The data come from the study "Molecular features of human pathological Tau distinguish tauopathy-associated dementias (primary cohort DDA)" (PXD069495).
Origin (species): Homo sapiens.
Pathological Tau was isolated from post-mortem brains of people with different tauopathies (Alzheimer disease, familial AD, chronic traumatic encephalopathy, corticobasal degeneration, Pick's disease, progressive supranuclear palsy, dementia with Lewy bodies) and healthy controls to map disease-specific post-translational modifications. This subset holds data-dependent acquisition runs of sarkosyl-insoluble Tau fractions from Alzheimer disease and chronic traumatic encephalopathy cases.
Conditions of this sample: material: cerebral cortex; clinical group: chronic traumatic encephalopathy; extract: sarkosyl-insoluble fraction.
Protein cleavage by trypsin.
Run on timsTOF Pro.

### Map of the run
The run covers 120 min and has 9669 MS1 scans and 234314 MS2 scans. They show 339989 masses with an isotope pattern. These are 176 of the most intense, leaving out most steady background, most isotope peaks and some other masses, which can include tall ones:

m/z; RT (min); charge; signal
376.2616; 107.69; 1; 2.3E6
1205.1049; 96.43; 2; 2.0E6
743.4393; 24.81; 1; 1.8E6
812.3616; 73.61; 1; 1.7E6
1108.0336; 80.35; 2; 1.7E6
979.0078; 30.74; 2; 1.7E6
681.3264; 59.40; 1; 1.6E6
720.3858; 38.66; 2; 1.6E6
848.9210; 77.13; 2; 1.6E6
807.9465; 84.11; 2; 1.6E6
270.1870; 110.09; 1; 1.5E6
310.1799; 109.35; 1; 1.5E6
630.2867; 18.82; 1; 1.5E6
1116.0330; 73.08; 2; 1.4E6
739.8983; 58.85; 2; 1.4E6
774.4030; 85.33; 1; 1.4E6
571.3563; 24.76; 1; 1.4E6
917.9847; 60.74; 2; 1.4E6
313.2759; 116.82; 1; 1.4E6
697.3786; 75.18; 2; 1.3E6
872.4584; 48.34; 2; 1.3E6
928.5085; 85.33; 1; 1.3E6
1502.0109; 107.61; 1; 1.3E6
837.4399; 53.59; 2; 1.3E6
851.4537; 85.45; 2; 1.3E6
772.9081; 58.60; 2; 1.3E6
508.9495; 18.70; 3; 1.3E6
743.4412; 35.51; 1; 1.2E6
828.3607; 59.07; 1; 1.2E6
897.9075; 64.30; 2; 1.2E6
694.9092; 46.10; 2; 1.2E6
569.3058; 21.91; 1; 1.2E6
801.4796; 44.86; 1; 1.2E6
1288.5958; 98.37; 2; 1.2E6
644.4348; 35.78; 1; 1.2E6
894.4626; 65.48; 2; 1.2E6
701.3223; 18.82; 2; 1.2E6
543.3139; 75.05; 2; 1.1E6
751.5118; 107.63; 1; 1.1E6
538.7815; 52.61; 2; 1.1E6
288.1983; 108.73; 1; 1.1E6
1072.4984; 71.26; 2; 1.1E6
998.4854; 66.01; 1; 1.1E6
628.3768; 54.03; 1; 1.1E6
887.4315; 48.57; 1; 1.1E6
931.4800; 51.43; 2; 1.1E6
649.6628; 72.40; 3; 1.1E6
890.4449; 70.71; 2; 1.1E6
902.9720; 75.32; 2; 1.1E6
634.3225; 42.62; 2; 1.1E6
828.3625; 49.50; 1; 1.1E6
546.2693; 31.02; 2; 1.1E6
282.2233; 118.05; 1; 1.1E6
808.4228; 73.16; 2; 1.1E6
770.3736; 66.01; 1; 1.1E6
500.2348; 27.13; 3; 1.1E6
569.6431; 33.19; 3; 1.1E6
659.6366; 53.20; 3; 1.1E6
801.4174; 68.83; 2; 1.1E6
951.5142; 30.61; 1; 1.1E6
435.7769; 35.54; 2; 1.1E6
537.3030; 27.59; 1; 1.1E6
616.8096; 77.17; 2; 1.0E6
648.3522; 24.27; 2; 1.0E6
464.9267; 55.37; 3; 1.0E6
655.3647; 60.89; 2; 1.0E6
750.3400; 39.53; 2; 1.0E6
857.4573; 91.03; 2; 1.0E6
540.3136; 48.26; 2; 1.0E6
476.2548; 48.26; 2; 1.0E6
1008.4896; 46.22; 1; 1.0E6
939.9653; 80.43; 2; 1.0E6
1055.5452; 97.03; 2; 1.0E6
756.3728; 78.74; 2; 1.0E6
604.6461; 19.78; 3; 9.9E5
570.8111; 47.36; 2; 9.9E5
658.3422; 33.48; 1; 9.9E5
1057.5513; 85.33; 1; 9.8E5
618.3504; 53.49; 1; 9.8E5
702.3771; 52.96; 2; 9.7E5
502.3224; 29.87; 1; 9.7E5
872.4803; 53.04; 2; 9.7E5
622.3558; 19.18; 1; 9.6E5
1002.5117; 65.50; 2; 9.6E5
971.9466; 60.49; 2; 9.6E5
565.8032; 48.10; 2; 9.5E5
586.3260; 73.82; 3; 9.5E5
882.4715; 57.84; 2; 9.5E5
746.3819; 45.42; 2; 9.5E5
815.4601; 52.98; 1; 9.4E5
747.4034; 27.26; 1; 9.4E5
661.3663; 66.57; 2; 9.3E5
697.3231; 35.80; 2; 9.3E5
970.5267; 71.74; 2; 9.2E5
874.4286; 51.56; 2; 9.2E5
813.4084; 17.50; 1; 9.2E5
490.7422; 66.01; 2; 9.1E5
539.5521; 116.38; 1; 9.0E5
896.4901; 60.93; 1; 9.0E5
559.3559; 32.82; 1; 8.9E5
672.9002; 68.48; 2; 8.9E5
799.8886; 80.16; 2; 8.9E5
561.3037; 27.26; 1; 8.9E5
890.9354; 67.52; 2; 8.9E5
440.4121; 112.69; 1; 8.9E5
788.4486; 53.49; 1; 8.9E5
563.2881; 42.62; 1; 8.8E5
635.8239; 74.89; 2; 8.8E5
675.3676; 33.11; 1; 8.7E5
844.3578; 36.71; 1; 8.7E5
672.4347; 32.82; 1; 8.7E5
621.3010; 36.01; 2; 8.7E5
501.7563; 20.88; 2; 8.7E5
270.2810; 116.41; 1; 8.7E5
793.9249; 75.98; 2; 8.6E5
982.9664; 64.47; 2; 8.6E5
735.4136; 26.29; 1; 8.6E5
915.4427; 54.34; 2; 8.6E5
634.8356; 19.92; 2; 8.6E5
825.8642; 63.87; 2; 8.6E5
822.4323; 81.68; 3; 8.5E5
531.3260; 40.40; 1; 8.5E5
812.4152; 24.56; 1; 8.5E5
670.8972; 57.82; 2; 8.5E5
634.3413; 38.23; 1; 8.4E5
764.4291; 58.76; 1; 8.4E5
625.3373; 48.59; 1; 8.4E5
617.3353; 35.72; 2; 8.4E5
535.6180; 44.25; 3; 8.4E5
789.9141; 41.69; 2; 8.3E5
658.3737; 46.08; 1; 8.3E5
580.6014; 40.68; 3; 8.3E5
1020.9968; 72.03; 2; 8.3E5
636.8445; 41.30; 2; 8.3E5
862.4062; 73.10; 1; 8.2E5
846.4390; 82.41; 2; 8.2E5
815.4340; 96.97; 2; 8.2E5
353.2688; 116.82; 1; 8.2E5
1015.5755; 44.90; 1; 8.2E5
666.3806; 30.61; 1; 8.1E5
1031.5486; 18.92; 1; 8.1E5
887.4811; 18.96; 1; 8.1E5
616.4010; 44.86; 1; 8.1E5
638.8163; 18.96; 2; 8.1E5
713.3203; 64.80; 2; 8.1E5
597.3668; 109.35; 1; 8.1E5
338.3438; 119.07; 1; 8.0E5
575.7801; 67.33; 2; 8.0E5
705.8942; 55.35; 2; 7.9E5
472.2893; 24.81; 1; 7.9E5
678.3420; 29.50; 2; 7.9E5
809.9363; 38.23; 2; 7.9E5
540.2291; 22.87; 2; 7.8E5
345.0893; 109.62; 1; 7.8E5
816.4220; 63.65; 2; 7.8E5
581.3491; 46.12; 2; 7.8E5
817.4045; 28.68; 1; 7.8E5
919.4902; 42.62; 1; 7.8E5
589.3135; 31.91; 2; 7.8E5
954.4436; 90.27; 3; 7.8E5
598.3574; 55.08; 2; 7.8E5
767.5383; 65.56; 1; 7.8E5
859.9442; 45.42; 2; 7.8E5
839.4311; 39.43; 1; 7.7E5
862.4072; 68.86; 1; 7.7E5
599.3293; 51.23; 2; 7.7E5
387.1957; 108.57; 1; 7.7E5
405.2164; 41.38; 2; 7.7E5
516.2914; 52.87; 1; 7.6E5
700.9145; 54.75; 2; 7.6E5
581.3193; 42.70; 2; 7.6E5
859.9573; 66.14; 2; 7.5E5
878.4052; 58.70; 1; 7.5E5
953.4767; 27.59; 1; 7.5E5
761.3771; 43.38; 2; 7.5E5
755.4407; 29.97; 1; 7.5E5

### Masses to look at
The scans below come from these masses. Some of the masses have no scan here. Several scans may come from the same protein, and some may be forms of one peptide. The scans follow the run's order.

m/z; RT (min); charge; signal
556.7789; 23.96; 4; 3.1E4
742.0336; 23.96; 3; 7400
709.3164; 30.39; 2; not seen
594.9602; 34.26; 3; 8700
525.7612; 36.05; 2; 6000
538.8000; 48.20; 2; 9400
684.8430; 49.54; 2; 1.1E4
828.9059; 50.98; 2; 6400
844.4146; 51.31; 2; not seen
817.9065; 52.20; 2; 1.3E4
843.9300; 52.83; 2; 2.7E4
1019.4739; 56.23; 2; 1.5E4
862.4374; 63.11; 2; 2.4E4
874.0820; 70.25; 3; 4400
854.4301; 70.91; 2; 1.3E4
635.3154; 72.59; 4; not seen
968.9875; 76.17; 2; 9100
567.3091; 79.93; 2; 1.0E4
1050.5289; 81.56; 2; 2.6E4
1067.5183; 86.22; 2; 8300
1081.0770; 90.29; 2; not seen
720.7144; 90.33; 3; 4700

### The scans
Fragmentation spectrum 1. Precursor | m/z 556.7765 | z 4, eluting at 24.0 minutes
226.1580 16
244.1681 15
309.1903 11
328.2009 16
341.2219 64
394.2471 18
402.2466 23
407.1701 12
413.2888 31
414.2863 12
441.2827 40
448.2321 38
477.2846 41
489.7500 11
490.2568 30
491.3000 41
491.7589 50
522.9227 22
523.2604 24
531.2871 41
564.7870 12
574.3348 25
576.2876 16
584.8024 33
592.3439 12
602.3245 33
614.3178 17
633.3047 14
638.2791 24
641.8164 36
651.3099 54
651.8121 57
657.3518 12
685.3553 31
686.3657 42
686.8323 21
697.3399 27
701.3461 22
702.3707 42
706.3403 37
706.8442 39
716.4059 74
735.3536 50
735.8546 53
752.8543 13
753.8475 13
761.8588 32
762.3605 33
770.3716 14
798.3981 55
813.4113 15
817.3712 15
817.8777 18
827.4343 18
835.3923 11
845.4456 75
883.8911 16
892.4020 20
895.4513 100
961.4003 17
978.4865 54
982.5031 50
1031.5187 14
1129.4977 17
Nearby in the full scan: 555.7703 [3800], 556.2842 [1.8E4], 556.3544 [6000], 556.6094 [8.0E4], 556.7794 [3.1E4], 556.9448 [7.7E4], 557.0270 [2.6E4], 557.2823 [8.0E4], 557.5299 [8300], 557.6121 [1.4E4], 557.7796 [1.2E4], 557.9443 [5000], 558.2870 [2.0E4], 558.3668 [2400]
Fragment annotation: 402.2466: y3 +NIR; 531.2871: y4 +E; 716.4059: y6 +GK; 845.4456: y7 +E; 982.5031: y8 +H; 491.7589: y8²⁺; 584.8024: y9²⁺ +W; 641.8164: y10²⁺ +N; 706.3403: y11²⁺ +E; 770.3716: y12²⁺ +Q; 892.4020: y14²⁺ +DE; 328.2009: b4; 441.2827: b5 +I; 685.3553: b7 +DE; 813.4113: b8 +Q; 827.4343: y7-H2O; 576.2876: y9-NH3²⁺; 633.3047: y10-NH3²⁺; 697.3399: y11-H2O²⁺; 761.8588: y12-NH3²⁺; 883.8911: y14-NH3²⁺; 413.2888: a5; 706.8442: y11²⁺ M+1; 762.3605: y12-NH3²⁺ M+1
Likeliest peptide: KAAGIDEQENWHEGKENIR - confident, 99%
Source protein: Cytosol aminopeptidase (LAP3, P28838)

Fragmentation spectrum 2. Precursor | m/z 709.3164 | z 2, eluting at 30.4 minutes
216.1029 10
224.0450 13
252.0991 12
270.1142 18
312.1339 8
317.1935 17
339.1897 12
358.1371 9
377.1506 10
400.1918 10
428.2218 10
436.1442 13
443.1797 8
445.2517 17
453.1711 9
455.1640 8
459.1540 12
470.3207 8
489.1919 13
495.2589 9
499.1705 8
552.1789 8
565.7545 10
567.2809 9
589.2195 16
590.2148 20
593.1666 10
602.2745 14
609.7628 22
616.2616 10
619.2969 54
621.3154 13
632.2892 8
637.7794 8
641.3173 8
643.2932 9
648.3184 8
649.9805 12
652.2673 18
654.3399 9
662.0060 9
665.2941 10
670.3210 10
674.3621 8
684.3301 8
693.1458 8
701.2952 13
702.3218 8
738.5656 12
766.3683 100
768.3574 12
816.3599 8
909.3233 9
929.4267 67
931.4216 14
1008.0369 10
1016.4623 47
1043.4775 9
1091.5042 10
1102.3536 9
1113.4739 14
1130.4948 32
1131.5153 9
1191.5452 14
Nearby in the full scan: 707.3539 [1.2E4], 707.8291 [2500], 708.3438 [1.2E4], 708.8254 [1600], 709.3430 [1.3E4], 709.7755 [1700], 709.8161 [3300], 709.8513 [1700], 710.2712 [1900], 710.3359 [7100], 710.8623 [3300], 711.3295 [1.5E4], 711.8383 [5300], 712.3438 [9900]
Fragment annotation: 317.1935: y3 +AAR; 445.2517: y4 +Q; 619.2969: y5 +C(+71.04); 766.3683: y6 +F; 929.4267: y7 +Y; 1016.4623: y8 +S; 1130.4948: y9 +N; 565.7545: y9²⁺; 489.1919: b5; 428.2218: y4-NH3; 602.2745: y5-NH3; 1113.4739: y9-NH3
Likeliest peptide: ASENSYFC(+71.04)QAAR - confident, 99%
Source protein: Probable E3 ubiquitin-protein ligase HECTD4 (HECTD4, Q9Y4D8)

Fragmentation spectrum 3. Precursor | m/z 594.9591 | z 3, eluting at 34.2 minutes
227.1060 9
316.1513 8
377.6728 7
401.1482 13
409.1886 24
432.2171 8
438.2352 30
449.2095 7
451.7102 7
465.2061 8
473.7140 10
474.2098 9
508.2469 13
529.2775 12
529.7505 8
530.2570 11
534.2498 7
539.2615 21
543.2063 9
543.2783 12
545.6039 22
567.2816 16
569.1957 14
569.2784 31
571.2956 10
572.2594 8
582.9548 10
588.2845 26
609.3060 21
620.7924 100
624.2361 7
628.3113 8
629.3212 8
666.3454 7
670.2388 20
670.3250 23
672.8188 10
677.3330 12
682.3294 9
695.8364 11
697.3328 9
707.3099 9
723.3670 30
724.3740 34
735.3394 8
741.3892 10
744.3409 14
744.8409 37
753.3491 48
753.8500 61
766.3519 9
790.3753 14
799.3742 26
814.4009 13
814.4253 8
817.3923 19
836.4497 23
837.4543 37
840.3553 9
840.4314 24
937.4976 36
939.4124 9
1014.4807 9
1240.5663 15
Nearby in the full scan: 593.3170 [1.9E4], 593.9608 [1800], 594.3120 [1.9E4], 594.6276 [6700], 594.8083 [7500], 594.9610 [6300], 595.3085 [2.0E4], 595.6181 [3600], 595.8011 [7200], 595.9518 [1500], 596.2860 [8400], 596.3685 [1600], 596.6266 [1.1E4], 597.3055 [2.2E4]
Fragment annotation: 432.2171: y3 +EQR; 569.2784: y4 +H; 670.3250: y5 +T; 840.4314: y7 +GI; 1014.4807: y8 +C(+71.04); 572.2594: y9²⁺ +E; 1240.5663: y10 +P; 620.7924: y10²⁺; 677.3330: y11²⁺ +L; 316.1513: b3 +SVE; 543.2783: b5 +NL; 790.3753: y13-NH3²⁺; 401.1482: int(PEC(+71.04))
Likeliest peptide: SVENLPEC(+71.04)GITHEQR - confident, 99%
Source protein: Phosphatidylinositol 4-kinase beta (PI4KB, Q9UBF8)
Likely co-fragmented peptide: FKDDSNHTIGVEFGSK (3+, m/z 594.29): 438.2352: y4; 666.3454: y6; 723.3670: y7; 836.4497: y8; 937.4976: y9

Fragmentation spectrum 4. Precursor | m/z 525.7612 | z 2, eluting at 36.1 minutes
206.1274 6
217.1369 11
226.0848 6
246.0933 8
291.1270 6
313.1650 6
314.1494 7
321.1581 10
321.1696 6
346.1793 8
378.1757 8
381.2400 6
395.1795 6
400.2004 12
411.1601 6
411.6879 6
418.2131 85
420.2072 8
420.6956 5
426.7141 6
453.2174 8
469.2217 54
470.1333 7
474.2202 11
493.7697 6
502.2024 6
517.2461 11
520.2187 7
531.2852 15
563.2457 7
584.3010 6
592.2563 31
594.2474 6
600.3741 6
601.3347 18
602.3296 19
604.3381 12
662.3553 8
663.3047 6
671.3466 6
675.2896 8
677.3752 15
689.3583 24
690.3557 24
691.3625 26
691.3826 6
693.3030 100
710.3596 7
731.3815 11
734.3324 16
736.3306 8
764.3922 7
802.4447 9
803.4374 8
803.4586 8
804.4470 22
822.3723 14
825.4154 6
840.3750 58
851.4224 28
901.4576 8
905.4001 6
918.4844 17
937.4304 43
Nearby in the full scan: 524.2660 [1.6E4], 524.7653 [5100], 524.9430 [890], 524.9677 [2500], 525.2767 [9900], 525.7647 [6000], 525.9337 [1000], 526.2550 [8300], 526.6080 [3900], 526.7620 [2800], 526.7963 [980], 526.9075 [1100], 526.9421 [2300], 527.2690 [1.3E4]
Fragment annotation: 321.1581: y2 +C(+71.04)K; 418.2131: y3 +P; 592.2563: y4 +C(+71.04); 693.3030: y5 +T; 840.3750: y6 +F; 420.6956: y6²⁺; 937.4304: y7 +P; 469.2217: y7²⁺; 400.2004: y3-H2O; 675.2896: y5-H2O; 822.3723: y6-H2O; 411.6879: y6-H2O²⁺; 517.2461: precursor-NH3²⁺; 346.1793: int(PFT)
Likeliest peptide: IPFTC(+71.04)PC(+71.04)K - confident, 98%
Source protein: Probable E3 ubiquitin-protein ligase HECTD4 (HECTD4, Q9Y4D8)

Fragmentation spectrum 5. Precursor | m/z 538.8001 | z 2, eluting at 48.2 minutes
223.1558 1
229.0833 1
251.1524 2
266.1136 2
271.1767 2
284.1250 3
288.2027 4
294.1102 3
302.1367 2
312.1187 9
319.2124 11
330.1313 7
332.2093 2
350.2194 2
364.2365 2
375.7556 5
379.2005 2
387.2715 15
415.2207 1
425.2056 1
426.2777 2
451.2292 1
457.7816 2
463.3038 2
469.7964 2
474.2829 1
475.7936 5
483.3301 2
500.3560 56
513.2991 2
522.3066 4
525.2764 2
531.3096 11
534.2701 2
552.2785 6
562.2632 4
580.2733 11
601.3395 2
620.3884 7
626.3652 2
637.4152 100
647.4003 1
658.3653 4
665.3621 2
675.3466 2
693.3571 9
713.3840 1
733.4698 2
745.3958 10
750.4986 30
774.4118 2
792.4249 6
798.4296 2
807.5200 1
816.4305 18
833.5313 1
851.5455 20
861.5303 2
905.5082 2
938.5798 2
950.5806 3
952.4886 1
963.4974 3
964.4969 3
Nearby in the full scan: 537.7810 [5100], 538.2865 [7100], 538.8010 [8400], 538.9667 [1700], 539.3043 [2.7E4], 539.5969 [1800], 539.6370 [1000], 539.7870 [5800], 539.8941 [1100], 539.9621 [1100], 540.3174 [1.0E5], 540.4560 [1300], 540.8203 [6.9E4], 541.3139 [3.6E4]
Fragment annotation: 601.3395: y5; 658.3653: y6 +G; 745.3958: y7 +S; 816.4305: y8 +A; 963.4974: y9 +F; 964.4969: y9 M+1
Likeliest peptide: LFASGQNLAR - fairly confident, 85%
Source protein: Cytosol aminopeptidase (LAP3, P28838)

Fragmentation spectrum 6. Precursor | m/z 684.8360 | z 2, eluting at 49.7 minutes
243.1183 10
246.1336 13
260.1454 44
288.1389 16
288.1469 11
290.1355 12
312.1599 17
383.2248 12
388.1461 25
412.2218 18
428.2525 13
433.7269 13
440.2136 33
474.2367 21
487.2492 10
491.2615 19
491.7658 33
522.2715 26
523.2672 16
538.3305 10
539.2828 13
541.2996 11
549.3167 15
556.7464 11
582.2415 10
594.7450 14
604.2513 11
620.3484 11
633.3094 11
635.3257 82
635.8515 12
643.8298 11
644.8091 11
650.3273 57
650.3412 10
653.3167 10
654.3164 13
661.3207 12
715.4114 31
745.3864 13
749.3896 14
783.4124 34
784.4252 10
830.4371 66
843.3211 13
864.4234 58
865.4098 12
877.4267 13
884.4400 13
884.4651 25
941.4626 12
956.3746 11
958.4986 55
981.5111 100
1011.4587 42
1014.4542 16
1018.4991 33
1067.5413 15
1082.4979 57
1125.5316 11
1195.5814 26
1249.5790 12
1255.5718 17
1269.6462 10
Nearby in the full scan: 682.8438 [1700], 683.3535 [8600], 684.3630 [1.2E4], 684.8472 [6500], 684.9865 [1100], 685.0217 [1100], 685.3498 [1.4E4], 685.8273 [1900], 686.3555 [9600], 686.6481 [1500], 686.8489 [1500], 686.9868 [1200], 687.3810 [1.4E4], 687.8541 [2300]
Fragment annotation: 549.3167: y4; 620.3484: y5 +A; 783.4124: y6 +Y; 884.4651: y7 +T; 981.5111: y8 +P; 491.2615: y8²⁺; 388.1461: b5; 433.7269: y7-H2O²⁺
Likeliest peptide: ASGGDPTYAFNIR - fairly confident, 90%
Source protein: Probable E3 ubiquitin-protein ligase HECTD4 (HECTD4, Q9Y4D8)

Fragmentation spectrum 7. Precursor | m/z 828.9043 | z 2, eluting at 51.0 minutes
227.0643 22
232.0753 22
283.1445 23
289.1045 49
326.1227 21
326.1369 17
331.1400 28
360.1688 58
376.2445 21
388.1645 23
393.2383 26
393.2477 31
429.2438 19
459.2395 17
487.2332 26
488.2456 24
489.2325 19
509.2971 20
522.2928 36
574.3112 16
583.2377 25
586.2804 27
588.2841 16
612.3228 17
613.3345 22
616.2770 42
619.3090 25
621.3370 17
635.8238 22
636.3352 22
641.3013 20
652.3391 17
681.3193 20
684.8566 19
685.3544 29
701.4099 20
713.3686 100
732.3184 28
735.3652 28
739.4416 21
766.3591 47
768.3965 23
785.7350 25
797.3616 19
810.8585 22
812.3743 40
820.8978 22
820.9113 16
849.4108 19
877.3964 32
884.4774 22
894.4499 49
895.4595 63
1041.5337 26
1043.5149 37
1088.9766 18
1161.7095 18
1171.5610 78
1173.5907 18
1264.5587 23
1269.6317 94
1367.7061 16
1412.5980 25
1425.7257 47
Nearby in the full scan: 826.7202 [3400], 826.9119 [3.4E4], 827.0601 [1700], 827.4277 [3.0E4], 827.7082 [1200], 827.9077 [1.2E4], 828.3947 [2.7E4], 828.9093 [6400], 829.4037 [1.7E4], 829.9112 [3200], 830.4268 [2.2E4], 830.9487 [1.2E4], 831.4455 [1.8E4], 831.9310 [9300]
Fragment annotation: 393.2477: y3 +FVK; 522.2928: y4 +E; 766.3591: y6 +DE; 894.4499: y7 +K; 1041.5337: y8 +F; 1269.6317: y10 +VE; 684.8566: y11²⁺ +V; 1425.7257: y12 +G; 713.3686: y12²⁺; 232.0753: b2 +GC(+71.04); 388.1645: b4 +GV; 487.2332: b5 +V; 616.2770: b6 +E; 1264.5587: b11; 360.1688: a4; 459.2395: a5; 588.2841: a6; 685.3544: y11²⁺ M+1
Likeliest peptide: GC(+71.04)GVVEFKDEEFVK - confident, 99%
Source protein: Myelin expression factor 2 (MYEF2, Q9P2K5)

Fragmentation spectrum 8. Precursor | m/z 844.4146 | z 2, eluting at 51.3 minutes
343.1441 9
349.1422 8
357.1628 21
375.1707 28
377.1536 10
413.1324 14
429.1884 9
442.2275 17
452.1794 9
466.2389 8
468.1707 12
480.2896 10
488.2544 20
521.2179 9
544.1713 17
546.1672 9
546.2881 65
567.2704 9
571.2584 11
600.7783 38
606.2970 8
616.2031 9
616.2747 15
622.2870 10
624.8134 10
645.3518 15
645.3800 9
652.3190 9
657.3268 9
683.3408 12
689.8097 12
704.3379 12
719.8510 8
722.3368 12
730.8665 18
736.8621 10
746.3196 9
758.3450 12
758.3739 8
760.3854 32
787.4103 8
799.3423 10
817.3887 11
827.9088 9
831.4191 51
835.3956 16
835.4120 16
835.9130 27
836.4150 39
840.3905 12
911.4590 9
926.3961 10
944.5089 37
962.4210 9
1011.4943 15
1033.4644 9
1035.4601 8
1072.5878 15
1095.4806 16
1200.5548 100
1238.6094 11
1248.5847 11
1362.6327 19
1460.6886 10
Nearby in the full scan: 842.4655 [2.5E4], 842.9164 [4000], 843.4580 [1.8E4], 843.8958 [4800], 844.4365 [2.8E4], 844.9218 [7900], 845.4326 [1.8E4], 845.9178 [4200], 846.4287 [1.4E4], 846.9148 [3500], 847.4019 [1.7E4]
Fragment annotation: 546.2881: y5; 645.3518: y6 +V; 760.3854: y7 +D; 831.4191: y8 +A; 944.5089: y9 +L; 1460.6886: y13; 730.8665: y13²⁺; 442.2275: b4; 616.2747: b5 +C(+71.04); 722.3368: y13-NH3²⁺; 840.3905: b7-NH3; 835.4120: precursor-H2O²⁺; 835.9130: precursor-NH3²⁺; 836.4150: precursor-NH3²⁺ M+1
Likeliest peptide: QVVDC(+71.04)QLADVN(+0.98)NIGK - tentative, 50%; or QVVDC(+71.04)QLADVNN(+0.98)IGK - tentative, 45%
Too few site-determining ions to place the modification firmly.
Source protein: Cytosol aminopeptidase (LAP3, P28838)

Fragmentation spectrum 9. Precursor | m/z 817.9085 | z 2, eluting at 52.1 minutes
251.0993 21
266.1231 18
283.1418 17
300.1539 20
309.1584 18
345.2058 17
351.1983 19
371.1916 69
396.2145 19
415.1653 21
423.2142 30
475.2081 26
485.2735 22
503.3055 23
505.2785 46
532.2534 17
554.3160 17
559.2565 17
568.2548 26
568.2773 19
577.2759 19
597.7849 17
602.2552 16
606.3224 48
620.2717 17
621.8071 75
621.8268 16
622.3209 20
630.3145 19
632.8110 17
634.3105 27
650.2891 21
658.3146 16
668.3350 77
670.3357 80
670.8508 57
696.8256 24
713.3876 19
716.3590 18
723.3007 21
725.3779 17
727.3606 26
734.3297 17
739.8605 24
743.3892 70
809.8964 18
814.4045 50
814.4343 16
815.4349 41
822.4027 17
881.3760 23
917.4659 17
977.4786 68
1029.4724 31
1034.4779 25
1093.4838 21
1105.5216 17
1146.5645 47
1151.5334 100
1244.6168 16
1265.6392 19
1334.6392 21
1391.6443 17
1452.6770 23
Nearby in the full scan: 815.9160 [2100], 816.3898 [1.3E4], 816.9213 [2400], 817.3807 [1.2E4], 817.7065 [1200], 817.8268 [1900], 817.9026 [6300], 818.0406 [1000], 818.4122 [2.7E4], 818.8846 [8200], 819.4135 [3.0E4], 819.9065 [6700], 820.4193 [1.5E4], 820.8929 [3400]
Fragment annotation: 505.2785: y4; 606.3224: y5 +T; 743.3892: y6 +H; 814.4343: y7 +A; 977.4786: y8 +Y; 1151.5334: y9 +C(+71.04); 632.8110: y10²⁺ +L; 668.3350: y11²⁺ +A; 300.1539: b3 +LAD; 371.1916: b4 +A; 658.3146: b6 +LC(+71.04); 1029.4724: b9 +YAH; 1391.6443: b12 +TFN; 725.3779: y6-H2O
Likeliest peptide: LADALC(+71.04)YAHTFNPK - confident, 99%
Source protein: Cytosol aminopeptidase (LAP3, P28838)

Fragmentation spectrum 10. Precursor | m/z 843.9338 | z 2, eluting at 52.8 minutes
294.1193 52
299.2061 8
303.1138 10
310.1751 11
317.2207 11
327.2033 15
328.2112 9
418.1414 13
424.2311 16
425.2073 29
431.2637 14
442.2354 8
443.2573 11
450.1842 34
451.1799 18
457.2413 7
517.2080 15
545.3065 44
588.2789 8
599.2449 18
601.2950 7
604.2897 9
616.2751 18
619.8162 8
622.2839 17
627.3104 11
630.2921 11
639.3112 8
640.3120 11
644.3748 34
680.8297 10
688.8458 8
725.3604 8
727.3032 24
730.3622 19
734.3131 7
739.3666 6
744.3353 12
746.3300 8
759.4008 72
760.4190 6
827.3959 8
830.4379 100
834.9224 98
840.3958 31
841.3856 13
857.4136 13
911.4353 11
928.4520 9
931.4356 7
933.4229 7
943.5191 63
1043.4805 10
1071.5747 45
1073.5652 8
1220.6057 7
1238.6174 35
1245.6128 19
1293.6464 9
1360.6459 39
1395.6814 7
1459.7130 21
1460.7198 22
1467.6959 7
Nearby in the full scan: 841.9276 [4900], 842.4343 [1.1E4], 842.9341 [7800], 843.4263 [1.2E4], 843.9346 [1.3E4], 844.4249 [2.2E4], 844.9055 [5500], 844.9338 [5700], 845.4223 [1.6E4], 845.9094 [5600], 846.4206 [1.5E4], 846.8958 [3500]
Fragment annotation: 317.2207: y3 +IGK; 431.2637: y4 +N; 545.3065: y5 +N; 644.3748: y6 +V; 759.4008: y7 +D; 830.4379: y8 +A; 943.5191: y9 +L; 1071.5747: y10 +Q; 1245.6128: y11 +C(+71.04); 1360.6459: y12 +D; 680.8297: y12²⁺; 1459.7130: y13 +V; 730.3622: y13²⁺; 327.2033: b3 +QVV; 442.2354: b4 +D; 616.2751: b5 +C(+71.04); 744.3353: b6 +Q; 857.4136: b7 +L; 928.4520: b8 +A; 1043.4805: b9 +D; 310.1751: b3-NH3; 425.2073: b4-NH3; 599.2449: b5-NH3; 727.3032: b6-NH3; 840.3958: b7-NH3; 911.4353: b8-NH3; 299.2061: a3; 588.2789: a5; 834.9224: precursor-H2O²⁺; 303.1138: int(C(+71.04)Q); 418.1414: int(DC(+71.04)Q); 517.2080: int(VDC(+71.04)Q); 1460.7198: y13 M+1
Likeliest peptide: QVVDC(+71.04)QLADVNNIGK - confident, 99%
Source protein: Cytosol aminopeptidase (LAP3, P28838)

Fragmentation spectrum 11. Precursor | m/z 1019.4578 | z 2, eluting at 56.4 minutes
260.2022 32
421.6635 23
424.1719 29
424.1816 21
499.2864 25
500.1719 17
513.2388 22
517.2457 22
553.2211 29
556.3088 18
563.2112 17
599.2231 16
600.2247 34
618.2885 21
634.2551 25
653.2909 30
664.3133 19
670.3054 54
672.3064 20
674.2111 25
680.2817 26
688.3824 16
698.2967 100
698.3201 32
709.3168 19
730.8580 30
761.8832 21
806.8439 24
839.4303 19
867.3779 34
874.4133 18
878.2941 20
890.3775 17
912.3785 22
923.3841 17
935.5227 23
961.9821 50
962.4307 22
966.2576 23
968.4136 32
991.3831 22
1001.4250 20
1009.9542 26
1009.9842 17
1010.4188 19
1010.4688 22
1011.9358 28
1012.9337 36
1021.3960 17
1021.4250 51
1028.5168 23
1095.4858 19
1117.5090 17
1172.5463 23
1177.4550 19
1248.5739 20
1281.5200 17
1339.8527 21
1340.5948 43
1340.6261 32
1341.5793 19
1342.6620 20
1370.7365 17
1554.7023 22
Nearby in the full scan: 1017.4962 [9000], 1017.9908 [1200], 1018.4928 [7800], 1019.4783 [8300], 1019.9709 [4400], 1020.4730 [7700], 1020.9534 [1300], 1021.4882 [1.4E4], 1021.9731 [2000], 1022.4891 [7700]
Fragment annotation: 709.3168: y6; 867.3779: y8 +SA; 968.4136: y9 +T; 1340.6261: y12 +PQF; 1554.7023: y14 +DV; 599.2231: b5; 698.2967: b6 +V; 680.2817: b6-H2O; 806.8439: b15-NH3²⁺; 670.3054: a6; 1010.4688: precursor-H2O²⁺
Likeliest peptide: (-18.01)-EKEDDVPQFTSAGENFDK - doubtful, 30%
Source protein: Cytosol aminopeptidase (LAP3, P28838), if the peptide is right

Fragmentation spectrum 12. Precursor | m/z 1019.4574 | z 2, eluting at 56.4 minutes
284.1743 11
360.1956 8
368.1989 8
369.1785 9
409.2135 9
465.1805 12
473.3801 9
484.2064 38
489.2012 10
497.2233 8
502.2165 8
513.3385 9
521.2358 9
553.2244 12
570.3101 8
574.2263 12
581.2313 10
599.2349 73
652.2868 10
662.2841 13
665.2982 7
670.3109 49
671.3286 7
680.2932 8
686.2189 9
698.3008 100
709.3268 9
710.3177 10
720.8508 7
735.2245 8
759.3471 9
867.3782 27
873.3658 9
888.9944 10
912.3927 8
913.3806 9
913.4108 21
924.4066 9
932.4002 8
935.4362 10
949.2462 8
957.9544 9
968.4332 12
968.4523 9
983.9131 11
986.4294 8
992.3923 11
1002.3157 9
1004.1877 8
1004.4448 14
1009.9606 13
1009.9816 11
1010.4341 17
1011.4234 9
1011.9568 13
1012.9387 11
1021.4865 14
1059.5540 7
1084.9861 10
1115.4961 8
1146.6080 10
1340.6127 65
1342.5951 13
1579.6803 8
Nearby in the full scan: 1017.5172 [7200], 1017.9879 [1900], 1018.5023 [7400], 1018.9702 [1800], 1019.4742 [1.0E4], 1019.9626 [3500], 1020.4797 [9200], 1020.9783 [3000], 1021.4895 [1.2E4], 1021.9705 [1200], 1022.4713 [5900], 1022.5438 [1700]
Fragment annotation: 409.2135: y3 +FDK; 652.2868: y5 +EN; 709.3268: y6 +G; 867.3782: y8 +SA; 968.4332: y9 +T; 1115.4961: y10 +F; 1340.6127: y12 +PQ; 369.1785: b3 +(-18.01)-EKE; 484.2064: b4 +D; 599.2349: b5 +D; 698.3008: b6 +V; 665.2982: b12²⁺; 662.2841: y12-NH3²⁺; 581.2313: b5-H2O; 680.2932: b6-H2O; 1010.4341: precursor-H2O²⁺
Likeliest peptide: (-18.01)-EKEDDVPQFTSAGENFDK - leaning, 65%
Source protein: Cytosol aminopeptidase (LAP3, P28838), if the peptide is right

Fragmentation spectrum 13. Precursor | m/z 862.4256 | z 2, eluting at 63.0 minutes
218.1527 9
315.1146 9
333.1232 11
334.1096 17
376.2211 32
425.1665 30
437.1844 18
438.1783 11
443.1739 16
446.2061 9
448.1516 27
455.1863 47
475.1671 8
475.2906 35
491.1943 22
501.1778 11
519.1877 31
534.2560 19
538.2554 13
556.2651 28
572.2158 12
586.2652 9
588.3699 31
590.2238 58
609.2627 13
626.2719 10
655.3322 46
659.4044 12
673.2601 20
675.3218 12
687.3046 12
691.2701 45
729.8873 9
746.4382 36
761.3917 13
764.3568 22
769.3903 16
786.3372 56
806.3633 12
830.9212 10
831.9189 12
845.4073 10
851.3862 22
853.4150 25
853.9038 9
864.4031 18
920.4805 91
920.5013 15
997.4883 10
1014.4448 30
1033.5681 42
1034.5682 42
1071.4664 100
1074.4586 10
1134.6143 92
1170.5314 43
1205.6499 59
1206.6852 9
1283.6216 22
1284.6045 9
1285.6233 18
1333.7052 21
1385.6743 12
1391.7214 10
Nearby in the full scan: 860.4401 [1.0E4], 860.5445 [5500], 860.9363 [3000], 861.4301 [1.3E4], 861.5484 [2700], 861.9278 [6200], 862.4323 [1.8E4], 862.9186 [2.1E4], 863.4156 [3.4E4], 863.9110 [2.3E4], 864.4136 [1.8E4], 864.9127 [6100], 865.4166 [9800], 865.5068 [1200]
Fragment annotation: 218.1527: y2 +AK; 376.2211: y4 +SA; 475.2906: y5 +V; 588.3699: y6 +I; 659.4044: y7 +A; 746.4382: y8 +S; 920.4805: y9 +C(+71.04); 1033.5681: y10 +I; 1134.6143: y11 +T; 1205.6499: y12 +A; 1333.7052: y14 +GA; 769.3903: y16²⁺ +M(+15.99)G; 334.1096: b3 +ADM(+15.99); 448.1516: b5 +GG; 519.1877: b6 +A; 590.2238: b7 +A; 691.2701: b8 +T; 455.1863: b6-CH4SO; 501.1778: b6-H2O; 572.2158: b7-H2O; 673.2601: b8-H2O; 786.3372: b9-H2O; 491.1943: a6; 853.4150: precursor-H2O²⁺; 853.9038: precursor-NH3²⁺; 333.1232: int(C(+71.04)SA); 446.2061: int(IC(+71.04)SA); 1034.5682: y10 M+1
Likeliest peptide: ADM(+15.99)GGAATIC(+71.04)SAIVSAAK - confident, 99%
Source protein: Cytosol aminopeptidase (LAP3, P28838)

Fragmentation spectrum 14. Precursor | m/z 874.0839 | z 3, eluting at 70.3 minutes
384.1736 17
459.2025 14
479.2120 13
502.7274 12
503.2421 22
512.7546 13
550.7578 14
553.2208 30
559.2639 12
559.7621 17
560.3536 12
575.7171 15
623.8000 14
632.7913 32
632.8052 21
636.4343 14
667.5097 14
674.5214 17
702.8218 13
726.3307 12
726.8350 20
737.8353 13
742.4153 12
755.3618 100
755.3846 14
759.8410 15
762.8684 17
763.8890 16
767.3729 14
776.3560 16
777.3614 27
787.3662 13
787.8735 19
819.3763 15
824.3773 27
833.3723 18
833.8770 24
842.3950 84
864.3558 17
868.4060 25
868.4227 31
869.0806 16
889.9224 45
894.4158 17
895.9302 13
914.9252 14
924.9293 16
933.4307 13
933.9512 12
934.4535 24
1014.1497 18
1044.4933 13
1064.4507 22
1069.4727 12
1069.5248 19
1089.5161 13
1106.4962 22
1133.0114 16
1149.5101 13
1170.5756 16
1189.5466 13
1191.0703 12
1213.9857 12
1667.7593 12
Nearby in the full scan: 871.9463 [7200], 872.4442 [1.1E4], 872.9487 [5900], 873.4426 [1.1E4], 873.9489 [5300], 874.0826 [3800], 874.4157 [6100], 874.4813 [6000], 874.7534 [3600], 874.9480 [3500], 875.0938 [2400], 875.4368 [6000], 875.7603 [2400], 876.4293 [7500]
Fragment annotation: 889.9224: y15²⁺; 933.4307: y16²⁺ +S; 755.3618: b6; 842.3950: b7 +S; 1170.5756: b10 +SIK; 924.9293: y16-NH3²⁺; 824.3773: b7-H2O; 512.7546: b9-H2O²⁺; 868.4060: precursor-NH3³⁺
Likeliest peptide: IQDHFNSSIKQLNAEDM(+15.99)DEIEK - doubtful, 35%; or TSGC(+71.04)NEGRKPSVQC(+71.04)ANLC(+71.04)ERVR - doubtful, 15%
The fragments do not clearly separate these candidates.
Source protein: ATP-dependent RNA helicase DDX25 (DDX25, Q9UHL0), if the peptide is right

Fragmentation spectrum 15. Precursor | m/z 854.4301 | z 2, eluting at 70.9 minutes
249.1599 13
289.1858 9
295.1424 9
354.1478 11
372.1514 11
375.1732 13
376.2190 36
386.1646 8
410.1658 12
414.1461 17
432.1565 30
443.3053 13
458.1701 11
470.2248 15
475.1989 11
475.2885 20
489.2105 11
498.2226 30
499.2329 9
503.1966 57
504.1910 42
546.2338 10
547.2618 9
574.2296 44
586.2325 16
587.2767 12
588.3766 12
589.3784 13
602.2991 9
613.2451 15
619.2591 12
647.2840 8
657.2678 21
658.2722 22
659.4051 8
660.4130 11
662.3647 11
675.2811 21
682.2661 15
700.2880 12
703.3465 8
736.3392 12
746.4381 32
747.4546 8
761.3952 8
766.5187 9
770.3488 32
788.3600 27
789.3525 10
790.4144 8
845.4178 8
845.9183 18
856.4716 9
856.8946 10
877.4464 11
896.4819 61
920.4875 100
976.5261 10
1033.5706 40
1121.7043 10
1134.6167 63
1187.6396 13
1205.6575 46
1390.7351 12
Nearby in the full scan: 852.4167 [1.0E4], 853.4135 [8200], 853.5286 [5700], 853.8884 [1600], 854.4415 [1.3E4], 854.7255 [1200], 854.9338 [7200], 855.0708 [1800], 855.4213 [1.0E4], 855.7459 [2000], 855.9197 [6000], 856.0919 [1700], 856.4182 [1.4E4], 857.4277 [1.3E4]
Against scan 13, the neutral mass is about 15.99 Da lighter. Shared peaks include that scan's y5, y6, y7, y8, y9, y10, y11 and y12. Shifted by that mass, divided by the ion's charge: that scan's b5 to 432.1565, b6 to 503.1966, b7 to 574.2296, b8 to 675.2811, y16²⁺ to 761.3952.
Fragment annotation: 289.1858: y3 +AAK; 376.2190: y4 +S; 475.2885: y5 +V; 588.3766: y6 +I; 659.4051: y7 +A; 746.4381: y8 +S; 920.4875: y9 +C(+71.04); 1033.5706: y10 +I; 1134.6167: y11 +T; 1205.6575: y12 +A; 1390.7351: y15 +GGA; 761.3952: y16²⁺ +M; 432.1565: b5; 503.1966: b6 +A; 574.2296: b7 +A; 675.2811: b8 +T; 788.3600: b9 +I; 1187.6396: y12-H2O; 414.1461: b5-H2O; 657.2678: b8-H2O; 770.3488: b9-H2O; 475.1989: a6; 546.2338: a7; 647.2840: a8; 845.4178: precursor-H2O²⁺; 845.9183: precursor-NH3²⁺
Likeliest peptide: ADMGGAATIC(+71.04)SAIVSAAK - confident, 99%
Source protein: Cytosol aminopeptidase (LAP3, P28838)

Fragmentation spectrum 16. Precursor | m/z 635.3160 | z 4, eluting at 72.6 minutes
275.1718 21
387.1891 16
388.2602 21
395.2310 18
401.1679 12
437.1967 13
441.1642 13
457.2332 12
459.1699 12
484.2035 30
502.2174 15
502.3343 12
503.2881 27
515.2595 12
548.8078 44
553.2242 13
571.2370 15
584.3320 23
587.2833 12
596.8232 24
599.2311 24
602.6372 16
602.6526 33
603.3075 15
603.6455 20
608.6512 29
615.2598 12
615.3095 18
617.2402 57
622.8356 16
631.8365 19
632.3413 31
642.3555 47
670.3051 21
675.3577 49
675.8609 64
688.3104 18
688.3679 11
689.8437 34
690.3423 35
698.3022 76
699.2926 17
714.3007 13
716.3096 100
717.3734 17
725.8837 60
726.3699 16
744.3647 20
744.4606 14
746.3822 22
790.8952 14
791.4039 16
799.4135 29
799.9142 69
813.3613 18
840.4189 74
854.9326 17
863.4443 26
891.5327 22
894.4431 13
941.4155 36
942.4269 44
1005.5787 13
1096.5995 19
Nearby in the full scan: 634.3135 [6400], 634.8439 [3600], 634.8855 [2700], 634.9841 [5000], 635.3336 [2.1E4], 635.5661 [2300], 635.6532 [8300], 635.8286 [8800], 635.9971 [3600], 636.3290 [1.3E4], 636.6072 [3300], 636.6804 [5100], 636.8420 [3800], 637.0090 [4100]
Fragment annotation: 275.1718: y3 +AGK; 388.2602: y4 +L; 744.4606: y7 +DKL; 891.5327: y8 +F; 1005.5787: y9 +N; 503.2881: y9²⁺; 631.8365: y12²⁺ +AGE; 675.3577: y13²⁺ +S; 725.8837: y14²⁺ +T; 799.4135: y15²⁺ +F; 863.4443: y16²⁺ +Q; 387.1891: b3 +EKE; 502.2174: b4 +D; 617.2402: b5 +D; 716.3096: b6 +V; 813.3613: b7 +P; 941.4155: b8 +Q; 622.8356: y12-H2O²⁺; 717.3734: y14-NH3²⁺; 790.8952: y15-NH3²⁺; 854.9326: y16-NH3²⁺; 484.2035: b4-H2O; 599.2311: b5-H2O; 698.3022: b6-H2O; 699.2926: b6-NH3; 688.3104: a6; 459.1699: int(EDDV); 675.8609: y13²⁺ M+1; 791.4039: y15-NH3²⁺ M+1
Likeliest peptide: EKEDDVPQFTSAGENFDKLLAGK - confident, 99%
Source protein: Cytosol aminopeptidase (LAP3, P28838)

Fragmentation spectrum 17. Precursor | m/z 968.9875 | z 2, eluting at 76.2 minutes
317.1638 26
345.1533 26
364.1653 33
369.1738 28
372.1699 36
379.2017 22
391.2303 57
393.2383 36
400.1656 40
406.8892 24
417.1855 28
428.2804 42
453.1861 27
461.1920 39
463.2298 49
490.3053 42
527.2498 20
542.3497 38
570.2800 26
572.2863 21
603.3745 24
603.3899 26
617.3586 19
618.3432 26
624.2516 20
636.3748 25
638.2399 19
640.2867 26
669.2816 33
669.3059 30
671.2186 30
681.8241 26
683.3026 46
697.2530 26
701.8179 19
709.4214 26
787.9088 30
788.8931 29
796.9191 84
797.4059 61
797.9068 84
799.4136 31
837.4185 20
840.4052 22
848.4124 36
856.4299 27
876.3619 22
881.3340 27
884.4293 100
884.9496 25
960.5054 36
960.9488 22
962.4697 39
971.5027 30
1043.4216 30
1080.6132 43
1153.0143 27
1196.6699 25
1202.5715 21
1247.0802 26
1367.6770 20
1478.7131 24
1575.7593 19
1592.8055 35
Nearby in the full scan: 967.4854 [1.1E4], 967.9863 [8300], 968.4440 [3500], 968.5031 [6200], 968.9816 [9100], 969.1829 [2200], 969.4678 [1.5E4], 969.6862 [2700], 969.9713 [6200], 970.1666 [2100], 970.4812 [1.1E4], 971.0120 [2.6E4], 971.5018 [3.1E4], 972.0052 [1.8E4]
Fragment annotation: 391.2303: y3 +FPK; 490.3053: y4 +V; 603.3899: y5 +I; 1367.6770: y11; 1592.8055: y13 +PQ; 796.9191: y13²⁺; 345.1533: b3 +VAC(+71.04); 570.2800: b5 +PQ; 1478.7131: y12-NH3; 1575.7593: y13-NH3; 787.9088: y13-H2O²⁺; 317.1638: a3
Likeliest peptide: VAC(+71.04)PQC(+71.04)NAEYLIVFPK - fairly confident, 90%
Source protein: E3 ubiquitin-protein ligase MARCHF5 (MARCHF5, Q9NX47)

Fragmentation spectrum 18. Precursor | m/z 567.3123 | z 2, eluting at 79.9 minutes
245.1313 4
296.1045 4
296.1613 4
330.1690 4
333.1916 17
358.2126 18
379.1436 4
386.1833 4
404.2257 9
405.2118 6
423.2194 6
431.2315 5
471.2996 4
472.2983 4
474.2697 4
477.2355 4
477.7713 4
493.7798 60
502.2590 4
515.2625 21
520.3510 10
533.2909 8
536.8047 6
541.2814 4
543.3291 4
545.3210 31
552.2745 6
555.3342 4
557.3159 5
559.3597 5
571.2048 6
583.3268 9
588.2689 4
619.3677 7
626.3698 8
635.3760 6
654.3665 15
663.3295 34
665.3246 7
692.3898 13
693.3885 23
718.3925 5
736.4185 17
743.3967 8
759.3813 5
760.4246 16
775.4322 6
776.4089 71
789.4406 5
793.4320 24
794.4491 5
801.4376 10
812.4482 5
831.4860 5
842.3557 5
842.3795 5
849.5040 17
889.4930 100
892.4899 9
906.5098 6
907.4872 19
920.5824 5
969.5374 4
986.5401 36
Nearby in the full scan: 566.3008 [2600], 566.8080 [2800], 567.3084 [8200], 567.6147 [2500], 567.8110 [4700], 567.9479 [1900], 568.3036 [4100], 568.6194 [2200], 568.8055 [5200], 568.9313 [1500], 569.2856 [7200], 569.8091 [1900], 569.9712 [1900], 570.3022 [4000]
Fragment annotation: 333.1916: y2 +WK; 663.3295: y4 +C(+71.04)R; 776.4089: y5 +L; 889.4930: y6 +L; 245.1313: b2 +ML; 358.2126: b3 +L; 471.2996: b4 +L; 801.4376: b6 +C(+71.04)R; 759.3813: y5-NH3; 557.3159: int(LLC(+71.04)R)
Likeliest peptide: MLLLC(+71.04)RWK - leaning, 75%
Source protein: Muscarinic acetylcholine receptor M5 (CHRM5, P08912), if the peptide is right

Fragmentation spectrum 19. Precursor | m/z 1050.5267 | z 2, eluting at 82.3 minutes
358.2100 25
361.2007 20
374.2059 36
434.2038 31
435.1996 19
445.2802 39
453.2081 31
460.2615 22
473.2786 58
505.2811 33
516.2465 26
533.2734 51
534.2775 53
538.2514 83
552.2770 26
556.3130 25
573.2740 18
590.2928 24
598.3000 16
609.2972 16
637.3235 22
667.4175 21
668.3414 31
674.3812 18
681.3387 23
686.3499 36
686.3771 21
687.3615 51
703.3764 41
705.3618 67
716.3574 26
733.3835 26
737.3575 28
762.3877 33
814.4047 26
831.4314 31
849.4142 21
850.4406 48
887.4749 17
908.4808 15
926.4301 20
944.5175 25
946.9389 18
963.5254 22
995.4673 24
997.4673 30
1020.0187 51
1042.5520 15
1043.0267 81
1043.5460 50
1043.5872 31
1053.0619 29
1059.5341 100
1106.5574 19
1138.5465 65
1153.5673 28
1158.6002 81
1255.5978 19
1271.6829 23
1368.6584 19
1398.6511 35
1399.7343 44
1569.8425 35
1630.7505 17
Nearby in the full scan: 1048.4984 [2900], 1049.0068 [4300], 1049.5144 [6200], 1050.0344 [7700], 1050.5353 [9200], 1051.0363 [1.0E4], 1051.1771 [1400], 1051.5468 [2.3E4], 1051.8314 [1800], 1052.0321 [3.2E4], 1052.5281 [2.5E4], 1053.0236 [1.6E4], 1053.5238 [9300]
Fragment annotation: 674.3812: y7; 908.4808: y9 +YA; 1153.5673: y11 +C(+71.04)A; 733.3835: b7; 716.3574: b7-NH3
Likeliest peptide: SFANTLVDVC(+71.04)AYAGSGNVLK - tentative, 55%
Source protein: 26S proteasome non-ATPase regulatory subunit 2 (PSMD2, Q13200), if the peptide is right

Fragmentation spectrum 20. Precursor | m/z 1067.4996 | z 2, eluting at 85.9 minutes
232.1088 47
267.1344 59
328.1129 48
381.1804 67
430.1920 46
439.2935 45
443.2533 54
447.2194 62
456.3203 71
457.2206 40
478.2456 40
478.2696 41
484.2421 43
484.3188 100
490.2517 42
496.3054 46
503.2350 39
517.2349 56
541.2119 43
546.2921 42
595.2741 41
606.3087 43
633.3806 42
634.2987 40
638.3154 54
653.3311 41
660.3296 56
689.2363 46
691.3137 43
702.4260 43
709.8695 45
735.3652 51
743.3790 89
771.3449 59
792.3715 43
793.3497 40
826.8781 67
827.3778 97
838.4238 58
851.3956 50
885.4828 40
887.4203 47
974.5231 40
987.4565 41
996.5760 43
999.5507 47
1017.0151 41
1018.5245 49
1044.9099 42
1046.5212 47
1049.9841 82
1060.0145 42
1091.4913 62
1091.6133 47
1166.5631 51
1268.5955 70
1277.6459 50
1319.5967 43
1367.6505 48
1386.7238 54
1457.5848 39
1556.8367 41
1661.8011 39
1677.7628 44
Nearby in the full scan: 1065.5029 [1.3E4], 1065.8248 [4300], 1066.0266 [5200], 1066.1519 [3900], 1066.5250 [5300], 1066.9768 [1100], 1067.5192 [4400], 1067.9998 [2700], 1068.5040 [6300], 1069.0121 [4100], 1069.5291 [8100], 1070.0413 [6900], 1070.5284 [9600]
Fragment annotation: -
Likeliest peptide: unidentified

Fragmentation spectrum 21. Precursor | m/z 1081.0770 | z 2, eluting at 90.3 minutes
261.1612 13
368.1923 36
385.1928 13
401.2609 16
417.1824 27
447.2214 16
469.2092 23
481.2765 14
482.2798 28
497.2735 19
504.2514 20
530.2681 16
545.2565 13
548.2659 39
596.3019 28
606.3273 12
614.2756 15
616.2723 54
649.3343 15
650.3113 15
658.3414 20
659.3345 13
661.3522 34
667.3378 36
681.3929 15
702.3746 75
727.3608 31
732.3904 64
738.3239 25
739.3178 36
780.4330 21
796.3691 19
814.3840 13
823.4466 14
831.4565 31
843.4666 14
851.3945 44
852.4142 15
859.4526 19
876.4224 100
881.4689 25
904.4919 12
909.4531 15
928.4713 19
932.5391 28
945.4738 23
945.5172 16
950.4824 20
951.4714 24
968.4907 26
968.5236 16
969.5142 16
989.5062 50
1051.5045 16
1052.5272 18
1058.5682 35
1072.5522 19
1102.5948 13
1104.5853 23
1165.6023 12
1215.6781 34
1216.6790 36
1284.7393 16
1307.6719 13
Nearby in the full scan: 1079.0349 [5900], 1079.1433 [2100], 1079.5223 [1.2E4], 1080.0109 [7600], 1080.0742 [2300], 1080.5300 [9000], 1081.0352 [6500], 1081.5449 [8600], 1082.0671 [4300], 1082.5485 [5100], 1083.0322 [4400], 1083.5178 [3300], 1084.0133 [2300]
Fragment annotation: 702.3746: y7; 876.4224: y8 +C(+71.04); 989.5062: y9 +L; 1102.5948: y10 +L; 1215.6781: y11 +L; 545.2565: b5; 945.4738: b9; 1058.5682: b10 +L; 1284.7393: b12 +LL; 843.4666: y16-NH3²⁺; 614.2756: b6-H2O; 727.3608: b7-H2O; 814.3840: b8-H2O; 928.4713: b9-NH3; 385.1928: int(LC(+71.04)P); 1216.6790: y11 M+1
Likeliest peptide: ELQSSSLSLLLLC(+71.04)PSSAVNK with an M+1 precursor - fairly confident, 90%
Source protein: Probable E3 ubiquitin-protein ligase HECTD4 (HECTD4, Q9Y4D8)

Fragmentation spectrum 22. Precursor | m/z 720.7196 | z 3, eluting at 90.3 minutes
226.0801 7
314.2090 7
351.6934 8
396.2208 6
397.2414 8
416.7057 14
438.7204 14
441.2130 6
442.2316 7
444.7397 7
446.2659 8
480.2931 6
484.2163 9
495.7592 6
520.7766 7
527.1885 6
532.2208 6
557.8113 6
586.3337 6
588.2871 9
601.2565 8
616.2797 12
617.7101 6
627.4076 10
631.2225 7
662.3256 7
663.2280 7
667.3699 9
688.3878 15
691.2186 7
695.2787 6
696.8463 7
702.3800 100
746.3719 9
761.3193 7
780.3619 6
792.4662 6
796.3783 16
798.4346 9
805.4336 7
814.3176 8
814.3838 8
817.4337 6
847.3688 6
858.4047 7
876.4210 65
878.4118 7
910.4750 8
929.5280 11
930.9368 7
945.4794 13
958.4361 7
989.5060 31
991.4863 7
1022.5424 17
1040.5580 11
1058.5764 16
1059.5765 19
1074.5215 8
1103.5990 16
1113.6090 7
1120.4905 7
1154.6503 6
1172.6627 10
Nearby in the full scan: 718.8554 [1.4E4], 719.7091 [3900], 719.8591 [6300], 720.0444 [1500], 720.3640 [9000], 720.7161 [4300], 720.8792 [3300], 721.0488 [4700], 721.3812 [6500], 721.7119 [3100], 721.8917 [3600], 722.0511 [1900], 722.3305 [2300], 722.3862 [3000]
Fragment annotation: 702.3800: y7; 351.6934: y7²⁺; 876.4210: y8 +C(+71.04); 438.7204: y8²⁺; 989.5060: y9 +L; 945.4794: b9; 1058.5764: b10 +L; 588.2871: y6-NH3; 858.4047: y8-H2O; 814.3838: b8-H2O; 1040.5580: b10-H2O; 1154.6503: b11-NH3; 314.2090: int(LSL); 442.2316: int(PSSAV); 1059.5765: b10 M+1
Likeliest peptide: ELQSSSLSLLLLC(+71.04)PSSAVNK - fairly confident, 90%
Source protein: Probable E3 ubiquitin-protein ligase HECTD4 (HECTD4, Q9Y4D8)

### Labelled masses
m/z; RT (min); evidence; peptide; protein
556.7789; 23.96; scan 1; KAAGIDEQENWHEGKENIR; LAP3
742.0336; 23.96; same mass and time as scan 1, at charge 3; KAAGIDEQENWHEGKENIR; LAP3
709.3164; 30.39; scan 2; ASENSYFC(+71.04)QAAR; HECTD4
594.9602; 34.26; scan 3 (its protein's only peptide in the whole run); SVENLPEC(+71.04)GITHEQR; PI4KB (rests on one peptide)
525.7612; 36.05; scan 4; IPFTC(+71.04)PC(+71.04)K; HECTD4
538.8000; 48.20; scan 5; LFASGQNLAR; LAP3
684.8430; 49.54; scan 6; ASGGDPTYAFNIR; HECTD4
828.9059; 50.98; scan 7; GC(+71.04)GVVEFKDEEFVK; MYEF2
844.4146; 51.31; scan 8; QVVDC(+71.04)QLADVN(+0.98)NIGK (site uncertain); LAP3
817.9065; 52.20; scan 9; LADALC(+71.04)YAHTFNPK; LAP3
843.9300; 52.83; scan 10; QVVDC(+71.04)QLADVNNIGK; LAP3
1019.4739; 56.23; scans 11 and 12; (-18.01)-EKEDDVPQFTSAGENFDK (uncertain); LAP3, if the peptide is right
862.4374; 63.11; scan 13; ADM(+15.99)GGAATIC(+71.04)SAIVSAAK; LAP3
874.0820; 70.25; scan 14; IQDHFNSSIKQLNAEDM(+15.99)DEIEK (only a guess); DDX25, if the peptide is right
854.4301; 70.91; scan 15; ADMGGAATIC(+71.04)SAIVSAAK; LAP3
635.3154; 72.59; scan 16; EKEDDVPQFTSAGENFDKLLAGK; LAP3
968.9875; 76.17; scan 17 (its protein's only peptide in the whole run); VAC(+71.04)PQC(+71.04)NAEYLIVFPK; MARCHF5 (rests on one peptide)
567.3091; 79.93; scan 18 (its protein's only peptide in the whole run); MLLLC(+71.04)RWK (uncertain); CHRM5, if the peptide is right (rests on one peptide)
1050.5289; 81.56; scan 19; SFANTLVDVC(+71.04)AYAGSGNVLK (uncertain); PSMD2, if the peptide is right
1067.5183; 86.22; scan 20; unknown; -
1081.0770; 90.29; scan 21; ELQSSSLSLLLLC(+71.04)PSSAVNK with an M+1 precursor; HECTD4
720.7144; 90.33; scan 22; ELQSSSLSLLLLC(+71.04)PSSAVNK; HECTD4

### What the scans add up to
- Scans 1, 5, 8, 9, 10, 13, 15 and 16: 6 peptides of Cytosol aminopeptidase (LAP3, P28838). These scans cover residues 44-66, 104-122, 191-200, 304-321, 371-384 and 441-455 of its 519 residues. Scans 11 and 12 may belong here too.
- Scans 2, 4, 6, 21 and 22: 4 peptides of Probable E3 ubiquitin-protein ligase HECTD4 (HECTD4, Q9Y4D8). These scans cover residues 3600-3611, 3626-3638, 3661-3680 and 3921-3928 of its 3996 residues.